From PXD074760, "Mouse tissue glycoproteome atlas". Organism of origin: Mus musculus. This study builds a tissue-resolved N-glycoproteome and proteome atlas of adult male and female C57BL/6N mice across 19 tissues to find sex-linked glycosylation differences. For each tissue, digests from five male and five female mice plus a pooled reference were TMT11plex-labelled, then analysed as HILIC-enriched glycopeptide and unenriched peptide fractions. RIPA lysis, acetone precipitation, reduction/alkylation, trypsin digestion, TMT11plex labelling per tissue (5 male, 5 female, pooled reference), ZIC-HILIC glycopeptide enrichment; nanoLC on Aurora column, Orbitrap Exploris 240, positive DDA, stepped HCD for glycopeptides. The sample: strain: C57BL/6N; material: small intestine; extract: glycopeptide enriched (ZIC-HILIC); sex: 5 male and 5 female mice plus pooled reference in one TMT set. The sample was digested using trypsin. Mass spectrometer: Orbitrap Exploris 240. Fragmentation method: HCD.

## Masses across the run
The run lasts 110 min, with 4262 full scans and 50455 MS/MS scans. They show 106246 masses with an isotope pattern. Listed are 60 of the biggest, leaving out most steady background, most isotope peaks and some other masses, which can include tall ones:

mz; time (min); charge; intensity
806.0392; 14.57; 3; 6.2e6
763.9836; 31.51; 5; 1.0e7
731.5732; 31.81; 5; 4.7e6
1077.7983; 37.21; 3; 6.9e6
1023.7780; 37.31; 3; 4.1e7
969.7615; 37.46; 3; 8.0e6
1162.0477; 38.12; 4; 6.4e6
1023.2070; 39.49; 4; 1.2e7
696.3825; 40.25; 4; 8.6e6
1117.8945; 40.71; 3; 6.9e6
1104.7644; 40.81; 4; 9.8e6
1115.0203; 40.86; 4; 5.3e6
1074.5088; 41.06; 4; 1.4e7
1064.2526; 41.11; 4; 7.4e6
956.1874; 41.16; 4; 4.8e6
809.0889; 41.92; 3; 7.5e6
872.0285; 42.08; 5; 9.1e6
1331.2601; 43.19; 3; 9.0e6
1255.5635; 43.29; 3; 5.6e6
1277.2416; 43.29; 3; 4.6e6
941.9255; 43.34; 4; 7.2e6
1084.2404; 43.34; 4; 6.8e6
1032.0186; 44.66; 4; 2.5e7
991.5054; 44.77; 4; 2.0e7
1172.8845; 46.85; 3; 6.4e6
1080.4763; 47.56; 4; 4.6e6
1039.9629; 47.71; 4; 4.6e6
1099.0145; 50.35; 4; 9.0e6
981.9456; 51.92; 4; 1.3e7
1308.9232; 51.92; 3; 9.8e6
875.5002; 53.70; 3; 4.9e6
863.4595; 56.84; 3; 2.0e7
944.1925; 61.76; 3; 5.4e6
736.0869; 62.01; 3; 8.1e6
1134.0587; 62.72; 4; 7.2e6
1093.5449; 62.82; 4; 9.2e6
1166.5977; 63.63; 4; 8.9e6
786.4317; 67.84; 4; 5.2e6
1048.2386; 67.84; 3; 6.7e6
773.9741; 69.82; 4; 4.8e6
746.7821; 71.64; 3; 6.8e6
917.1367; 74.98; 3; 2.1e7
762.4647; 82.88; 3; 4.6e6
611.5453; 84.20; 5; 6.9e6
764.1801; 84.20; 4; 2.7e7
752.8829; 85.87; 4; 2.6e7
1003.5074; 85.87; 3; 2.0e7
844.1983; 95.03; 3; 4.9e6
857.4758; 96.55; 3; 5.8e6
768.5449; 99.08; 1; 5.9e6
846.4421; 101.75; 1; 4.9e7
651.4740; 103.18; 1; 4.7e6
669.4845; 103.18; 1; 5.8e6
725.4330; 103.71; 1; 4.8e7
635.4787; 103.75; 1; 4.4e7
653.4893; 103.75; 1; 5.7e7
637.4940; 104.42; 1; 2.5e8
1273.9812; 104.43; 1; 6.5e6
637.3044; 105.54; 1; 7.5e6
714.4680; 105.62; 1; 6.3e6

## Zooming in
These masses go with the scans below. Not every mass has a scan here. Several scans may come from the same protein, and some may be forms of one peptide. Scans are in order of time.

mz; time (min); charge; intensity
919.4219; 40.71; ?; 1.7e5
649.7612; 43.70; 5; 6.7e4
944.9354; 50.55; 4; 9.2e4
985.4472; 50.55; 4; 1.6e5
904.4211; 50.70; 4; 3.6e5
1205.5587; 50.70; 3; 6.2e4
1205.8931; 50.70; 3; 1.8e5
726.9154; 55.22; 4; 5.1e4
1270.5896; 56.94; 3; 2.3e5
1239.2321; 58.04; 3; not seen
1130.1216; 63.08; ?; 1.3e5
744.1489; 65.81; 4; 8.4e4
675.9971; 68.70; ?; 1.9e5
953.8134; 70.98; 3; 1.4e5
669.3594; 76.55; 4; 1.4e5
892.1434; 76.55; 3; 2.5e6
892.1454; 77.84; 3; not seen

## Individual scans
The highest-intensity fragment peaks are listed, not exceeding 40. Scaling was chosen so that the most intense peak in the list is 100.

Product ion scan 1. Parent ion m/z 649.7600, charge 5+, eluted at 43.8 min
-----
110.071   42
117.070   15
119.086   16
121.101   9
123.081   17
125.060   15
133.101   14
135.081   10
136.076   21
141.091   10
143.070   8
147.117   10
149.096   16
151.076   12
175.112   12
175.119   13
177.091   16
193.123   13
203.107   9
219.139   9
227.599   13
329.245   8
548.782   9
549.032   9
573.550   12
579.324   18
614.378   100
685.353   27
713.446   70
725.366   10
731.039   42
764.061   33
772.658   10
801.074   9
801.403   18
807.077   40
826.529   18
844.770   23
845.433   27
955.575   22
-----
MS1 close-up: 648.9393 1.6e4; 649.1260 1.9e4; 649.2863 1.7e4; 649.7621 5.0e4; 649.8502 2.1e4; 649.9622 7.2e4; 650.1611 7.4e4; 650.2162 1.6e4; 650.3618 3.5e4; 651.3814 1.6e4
Labelled peaks:
- 614.378: b4
- 713.446: b5
- 731.039: y16+++
- 110.071: immonium H
- 807.077: y18+++
- 764.061: y17+++
- 685.353: y15+++
- 845.433: y7
- 844.770: y19+++
- 955.575: b7
- 579.324: y5
- 826.529: b6
- 175.119: y1
Putative peptide: (tmt)-VLGDVIEVHGK(tmt)HEERQDEHGFISR - 0.90

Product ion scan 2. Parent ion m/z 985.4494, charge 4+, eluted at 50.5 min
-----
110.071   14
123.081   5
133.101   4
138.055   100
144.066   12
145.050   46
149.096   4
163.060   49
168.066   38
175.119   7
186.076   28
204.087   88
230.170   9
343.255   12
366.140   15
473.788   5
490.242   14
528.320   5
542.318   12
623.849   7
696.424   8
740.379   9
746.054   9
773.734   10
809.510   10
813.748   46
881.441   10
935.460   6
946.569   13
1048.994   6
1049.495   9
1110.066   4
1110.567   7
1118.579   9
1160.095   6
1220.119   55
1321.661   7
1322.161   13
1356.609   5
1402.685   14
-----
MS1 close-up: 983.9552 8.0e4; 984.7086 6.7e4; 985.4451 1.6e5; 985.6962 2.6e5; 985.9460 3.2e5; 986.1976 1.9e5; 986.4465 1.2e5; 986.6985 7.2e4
Labelled peaks:
- 138.055: ox HexNAc fragment
- 204.087: ox HexNAc
- 1220.119: Y1++
- 813.748: Y1+++
- 168.066: ox HexNAc-2H2O
- 186.076: ox HexNAc-H2O
- 366.140: ox HexHexNAc
- 110.071: immonium H
- 490.242: y3
- 1402.685: Y3++
- 1322.161: Y2++ isotope
- 946.569: b6
- 144.066: ox HexNAc fragment
- 343.255: b1
- 542.318: b7++
- 881.441: Y2+++
- 809.510: b5
- 746.054: Y0+++
- 1118.579: Y0++
- 230.170: whole tag
- 696.424: b4
- 623.849: b8++
- 1321.661: Y2++
- 175.119: y1
- 935.460: Y3+++
- 473.788: b6++
Putative peptide: (tmt)-LPQQIHHYLNASDWER carrying about 1703 Da of N-glycan of unsettled composition - 0.90

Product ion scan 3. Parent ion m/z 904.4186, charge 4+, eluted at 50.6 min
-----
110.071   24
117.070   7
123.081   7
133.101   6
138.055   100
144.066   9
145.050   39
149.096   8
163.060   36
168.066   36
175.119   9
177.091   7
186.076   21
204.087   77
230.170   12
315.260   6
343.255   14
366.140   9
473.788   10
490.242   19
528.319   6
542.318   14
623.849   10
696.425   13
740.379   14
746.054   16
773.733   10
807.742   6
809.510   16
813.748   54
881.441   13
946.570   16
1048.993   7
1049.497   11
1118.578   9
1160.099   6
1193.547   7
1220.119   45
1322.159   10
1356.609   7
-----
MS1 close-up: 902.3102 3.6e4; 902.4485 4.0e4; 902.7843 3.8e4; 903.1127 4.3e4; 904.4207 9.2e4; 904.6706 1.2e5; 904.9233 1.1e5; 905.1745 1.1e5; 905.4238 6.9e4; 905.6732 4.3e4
Labelled peaks:
- 138.055: ox HexNAc fragment
- 204.087: ox HexNAc
- 813.748: Y1+++
- 1220.119: Y1++
- 168.066: ox HexNAc-2H2O
- 110.071: immonium H
- 186.076: ox HexNAc-H2O
- 490.242: y3
- 946.570: b6
- 809.510: b5
- 746.054: Y0+++
- 343.255: b1
- 542.318: b7++
- 881.441: Y2+++
- 696.425: b4
- 230.170: whole tag
- 623.849: b8++
- 473.788: b6++
- 175.119: y1
- 1118.578: Y0++
- 366.140: ox HexHexNAc
- 144.066: ox HexNAc fragment
- 315.260: a1
Putative peptide: (tmt)-LPQQIHHYLNASDWER carrying about 1379 Da of N-glycan of unsettled composition - 0.90

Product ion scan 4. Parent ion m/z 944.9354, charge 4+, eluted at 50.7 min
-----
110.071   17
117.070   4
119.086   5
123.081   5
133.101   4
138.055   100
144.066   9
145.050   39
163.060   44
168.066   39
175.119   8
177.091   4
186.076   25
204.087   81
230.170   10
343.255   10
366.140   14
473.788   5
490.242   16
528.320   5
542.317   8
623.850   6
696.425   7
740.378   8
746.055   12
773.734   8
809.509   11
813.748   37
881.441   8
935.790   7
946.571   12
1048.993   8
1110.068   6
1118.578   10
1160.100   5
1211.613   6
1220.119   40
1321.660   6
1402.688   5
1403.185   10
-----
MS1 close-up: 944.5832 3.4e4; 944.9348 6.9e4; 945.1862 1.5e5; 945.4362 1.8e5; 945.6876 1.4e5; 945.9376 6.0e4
Labelled peaks:
- 138.055: ox HexNAc fragment
- 204.087: ox HexNAc
- 1220.119: Y1++
- 168.066: ox HexNAc-2H2O
- 813.748: Y1+++
- 186.076: ox HexNAc-H2O
- 110.071: immonium H
- 490.242: y3
- 366.140: ox HexHexNAc
- 946.571: b6
- 746.055: Y0+++
- 809.509: b5
- 343.255: b1
- 1403.185: Y3++ isotope
- 1118.578: Y0++
- 230.170: whole tag
- 144.066: ox HexNAc fragment
- 542.317: b7++
- 881.441: Y2+++
- 175.119: y1
- 696.425: b4
- 1321.660: Y2++
- 623.850: b8++
- 473.788: b6++
- 1402.688: Y3++
Putative peptide: (tmt)-LPQQIHHYLNASDWER with an N-glycan of about 1541 Da, composition not settled - 0.90

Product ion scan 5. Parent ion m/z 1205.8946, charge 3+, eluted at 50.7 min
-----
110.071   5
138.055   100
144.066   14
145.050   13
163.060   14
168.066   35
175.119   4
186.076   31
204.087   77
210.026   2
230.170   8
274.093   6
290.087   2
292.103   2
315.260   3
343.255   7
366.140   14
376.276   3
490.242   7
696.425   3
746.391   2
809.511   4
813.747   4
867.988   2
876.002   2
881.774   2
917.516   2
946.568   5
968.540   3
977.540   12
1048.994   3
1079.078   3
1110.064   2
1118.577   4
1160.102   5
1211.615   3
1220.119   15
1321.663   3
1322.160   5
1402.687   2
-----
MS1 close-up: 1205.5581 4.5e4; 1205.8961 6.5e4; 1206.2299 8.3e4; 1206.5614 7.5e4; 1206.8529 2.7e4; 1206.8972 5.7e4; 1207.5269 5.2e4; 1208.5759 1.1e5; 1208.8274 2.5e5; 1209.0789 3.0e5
Labelled peaks:
- 138.055: ox HexNAc fragment
- 204.087: ox HexNAc
- 168.066: ox HexNAc-2H2O
- 186.076: ox HexNAc-H2O
- 1220.119: Y1++
- 144.066: ox HexNAc fragment
- 366.140: ox HexHexNAc
- 230.170: whole tag
- 343.255: b1
- 490.242: y3
- 1322.160: Y2++ isotope
- 946.568: b6
- 110.071: immonium H
- 813.747: Y1+++
- 1118.577: Y0++
- 175.119: y1
- 809.511: b5
- 696.425: b4
- 315.260: a1
- 1321.663: Y2++
- 1402.687: Y3++
Putative peptide: (tmt)-LPQQIHHYLNASDWER, glycosylated (about 1379 Da of glycan, composition uncertain), taking the precursor as the M+1 isotope peak - 0.90

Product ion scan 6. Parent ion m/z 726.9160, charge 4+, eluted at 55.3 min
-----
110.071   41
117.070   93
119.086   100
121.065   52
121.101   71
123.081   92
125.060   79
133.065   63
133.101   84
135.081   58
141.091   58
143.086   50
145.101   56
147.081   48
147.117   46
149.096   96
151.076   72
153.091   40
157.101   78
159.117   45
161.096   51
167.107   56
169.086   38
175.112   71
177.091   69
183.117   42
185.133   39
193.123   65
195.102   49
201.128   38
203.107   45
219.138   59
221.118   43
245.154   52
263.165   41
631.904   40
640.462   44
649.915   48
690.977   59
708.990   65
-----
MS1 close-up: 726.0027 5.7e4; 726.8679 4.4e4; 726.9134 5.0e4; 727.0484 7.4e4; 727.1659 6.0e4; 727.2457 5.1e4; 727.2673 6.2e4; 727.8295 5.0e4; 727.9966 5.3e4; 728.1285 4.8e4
Labelled peaks:
- 640.462: b4
- 110.071: immonium H
Putative peptide: (tmt)-IVVVWVGTNNHSHTAEQVTGGIK(tmt) - 0.60; or (tmt)-SGRFGGNPVHLISNVYGRSTSLK(tmt) - 0.10
The fragments do not clearly separate these candidates.

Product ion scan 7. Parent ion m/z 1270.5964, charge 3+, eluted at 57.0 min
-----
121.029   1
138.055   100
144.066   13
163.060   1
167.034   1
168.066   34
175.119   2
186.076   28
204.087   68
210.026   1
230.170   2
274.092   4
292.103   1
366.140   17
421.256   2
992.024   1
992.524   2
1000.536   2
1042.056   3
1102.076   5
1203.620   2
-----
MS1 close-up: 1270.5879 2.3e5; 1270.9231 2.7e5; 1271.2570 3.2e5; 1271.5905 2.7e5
Labelled peaks: no ion series assigned
Putative peptide: not identified

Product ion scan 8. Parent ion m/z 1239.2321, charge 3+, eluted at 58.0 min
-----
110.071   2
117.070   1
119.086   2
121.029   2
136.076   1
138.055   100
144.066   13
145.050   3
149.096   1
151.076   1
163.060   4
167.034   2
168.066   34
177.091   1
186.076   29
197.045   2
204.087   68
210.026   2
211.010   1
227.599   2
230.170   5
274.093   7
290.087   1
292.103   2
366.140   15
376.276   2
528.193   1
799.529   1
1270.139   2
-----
Labelled peaks: no ion series assigned
Putative peptide: unidentified

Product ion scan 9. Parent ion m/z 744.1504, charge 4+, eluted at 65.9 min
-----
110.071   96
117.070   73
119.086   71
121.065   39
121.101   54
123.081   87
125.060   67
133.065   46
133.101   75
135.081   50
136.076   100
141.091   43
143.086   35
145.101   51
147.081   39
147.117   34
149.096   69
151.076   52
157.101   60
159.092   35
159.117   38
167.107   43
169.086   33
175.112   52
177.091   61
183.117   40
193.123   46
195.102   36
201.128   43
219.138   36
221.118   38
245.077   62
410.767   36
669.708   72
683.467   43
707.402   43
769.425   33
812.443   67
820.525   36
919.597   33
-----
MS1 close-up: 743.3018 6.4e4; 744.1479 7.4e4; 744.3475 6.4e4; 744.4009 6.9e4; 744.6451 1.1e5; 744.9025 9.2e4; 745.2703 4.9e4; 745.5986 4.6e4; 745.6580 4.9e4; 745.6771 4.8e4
Labelled peaks:
- 136.076: immonium Y
- 110.071: immonium H
- 669.708: b13+++
- 812.443: b16+++
- 245.077: y2-H2O
- 683.467: b4
- 707.402: b14+++
- 820.525: b5
- 410.767: b5++
- 159.092: immonium W
- 919.597: b6
- 769.425: b15+++
Putative peptide: (tmt)-VLLQHVHEGYEK(tmt)DLWEYIED - 0.90

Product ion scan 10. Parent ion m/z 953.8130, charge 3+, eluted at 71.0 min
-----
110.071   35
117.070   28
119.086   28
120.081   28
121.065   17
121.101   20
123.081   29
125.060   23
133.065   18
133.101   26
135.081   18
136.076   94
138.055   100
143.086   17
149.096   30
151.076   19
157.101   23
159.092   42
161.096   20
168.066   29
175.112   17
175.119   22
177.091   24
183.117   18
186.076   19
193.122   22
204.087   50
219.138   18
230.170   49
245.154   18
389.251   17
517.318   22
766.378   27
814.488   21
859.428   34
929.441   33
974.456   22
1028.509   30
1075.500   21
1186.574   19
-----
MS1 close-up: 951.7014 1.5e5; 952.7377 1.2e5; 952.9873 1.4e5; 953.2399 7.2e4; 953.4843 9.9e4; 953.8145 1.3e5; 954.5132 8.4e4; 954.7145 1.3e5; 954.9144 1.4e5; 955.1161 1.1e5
Labelled peaks:
- 136.076: immonium Y
- 230.170: whole tag
- 159.092: immonium W
- 859.428: y8
- 929.441: b5
- 1028.509: b6
- 766.378: b4
- 175.119: y1
- 974.456: y9
- 1075.500: y10
- 1186.574: b8
- 389.251: y3
Putative peptide: (tmt)-NYVC(cam)YVTGWGLLQTN(deam)GNSPDTLR at M+1 - 0.85

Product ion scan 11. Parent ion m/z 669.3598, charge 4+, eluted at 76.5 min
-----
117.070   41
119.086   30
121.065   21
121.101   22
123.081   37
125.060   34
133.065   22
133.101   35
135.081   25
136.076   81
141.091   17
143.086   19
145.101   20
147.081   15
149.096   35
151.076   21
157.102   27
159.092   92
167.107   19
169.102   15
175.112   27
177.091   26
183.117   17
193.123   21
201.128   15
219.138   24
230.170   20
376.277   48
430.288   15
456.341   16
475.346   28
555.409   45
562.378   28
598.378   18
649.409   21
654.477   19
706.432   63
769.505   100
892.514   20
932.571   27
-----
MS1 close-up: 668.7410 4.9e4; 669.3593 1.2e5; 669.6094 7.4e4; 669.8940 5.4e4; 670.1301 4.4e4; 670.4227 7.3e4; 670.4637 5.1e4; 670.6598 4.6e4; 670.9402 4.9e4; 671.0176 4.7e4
Labelled peaks:
- 769.505: b5
- 159.092: immonium W
- 136.076: immonium Y
- 706.432: y5
- 376.277: y1
- 555.409: b3
- 562.378: y3
- 475.346: y2
- 932.571: b6
- 649.409: y4
- 230.170: whole tag
- 892.514: y6
- 654.477: b4
- 456.341: b2
Putative peptide: (tmt)-LLVVDYATC(cam)SSASWWGSSVK(tmt) - 0.99

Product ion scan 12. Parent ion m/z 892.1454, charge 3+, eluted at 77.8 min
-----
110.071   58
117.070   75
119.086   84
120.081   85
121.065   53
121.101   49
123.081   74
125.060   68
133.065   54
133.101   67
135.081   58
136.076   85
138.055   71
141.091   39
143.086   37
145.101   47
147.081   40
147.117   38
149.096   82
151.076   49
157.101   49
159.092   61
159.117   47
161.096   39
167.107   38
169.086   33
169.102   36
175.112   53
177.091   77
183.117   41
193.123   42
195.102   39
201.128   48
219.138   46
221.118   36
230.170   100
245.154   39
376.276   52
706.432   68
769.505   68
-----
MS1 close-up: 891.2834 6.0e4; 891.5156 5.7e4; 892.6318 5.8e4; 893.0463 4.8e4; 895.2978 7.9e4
The same neutral mass as scan 11, in a different charge state. Recurring here: that scan's b5, y1 and y5.
Labelled peaks:
- 230.170: whole tag
- 136.076: immonium Y
- 706.432: y5
- 769.505: b5
- 159.092: immonium W
- 376.276: y1
Putative peptide: (tmt)-LLVVDYATC(cam)SSASWWGSSVK(tmt) - 0.60

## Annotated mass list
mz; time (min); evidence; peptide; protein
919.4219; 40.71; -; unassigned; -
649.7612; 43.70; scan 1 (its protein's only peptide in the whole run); (tmt)-VLGDVIEVHGK(tmt)HEERQDEHGFISR; Cryab (rests on one peptide)
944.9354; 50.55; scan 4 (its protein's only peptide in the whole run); (tmt)-LPQQIHHYLNASDWER carrying about 1541 Da of N-glycan of unsettled composition; Apob (rests on one peptide)
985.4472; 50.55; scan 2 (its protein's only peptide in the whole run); (tmt)-LPQQIHHYLNASDWER with an N-glycan of about 1703 Da, composition not settled; Apob (rests on one peptide)
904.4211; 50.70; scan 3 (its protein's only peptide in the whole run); (tmt)-LPQQIHHYLNASDWER plus an N-glycan near 1379 Da; its composition is open; Apob (rests on one peptide)
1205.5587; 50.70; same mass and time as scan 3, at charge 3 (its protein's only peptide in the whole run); (tmt)-LPQQIHHYLNASDWER plus an N-glycan near 1379 Da; its composition is open; Apob (rests on one peptide)
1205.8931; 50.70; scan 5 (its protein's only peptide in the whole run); (tmt)-LPQQIHHYLNASDWER with an N-glycan of about 1379 Da, composition not settled, taking the precursor as the M+1 isotope peak; Apob (rests on one peptide)
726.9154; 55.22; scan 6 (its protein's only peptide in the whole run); (tmt)-IVVVWVGTNNHSHTAEQVTGGIK(tmt) (uncertain); Pafah1b3, if the peptide is right (rests on one peptide)
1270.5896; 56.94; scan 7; unassigned; -
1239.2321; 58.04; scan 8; unassigned; -
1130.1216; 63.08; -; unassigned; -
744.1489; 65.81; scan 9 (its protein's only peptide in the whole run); (tmt)-VLLQHVHEGYEK(tmt)DLWEYIED; Arih1 (rests on one peptide)
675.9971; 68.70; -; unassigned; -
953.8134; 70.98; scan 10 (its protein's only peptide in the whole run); (tmt)-NYVC(cam)YVTGWGLLQTN(deam)GNSPDTLR at M+1; Cela2a (rests on one peptide)
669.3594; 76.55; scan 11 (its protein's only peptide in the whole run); (tmt)-LLVVDYATC(cam)SSASWWGSSVK(tmt); Cela2a (rests on one peptide)
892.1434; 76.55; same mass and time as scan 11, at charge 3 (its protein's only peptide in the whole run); (tmt)-LLVVDYATC(cam)SSASWWGSSVK(tmt); Cela2a (rests on one peptide)
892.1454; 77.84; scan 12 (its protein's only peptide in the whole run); (tmt)-LLVVDYATC(cam)SSASWWGSSVK(tmt) (uncertain); Cela2a, if the peptide is right (rests on one peptide)

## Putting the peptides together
- Scans 10 and 11: 2 peptides of Chymotrypsin-like elastase family member 2A (Cela2a, P05208). These scans cover residues 154-176 and 180-199 of its 271 residues. Scan 12 may belong here too.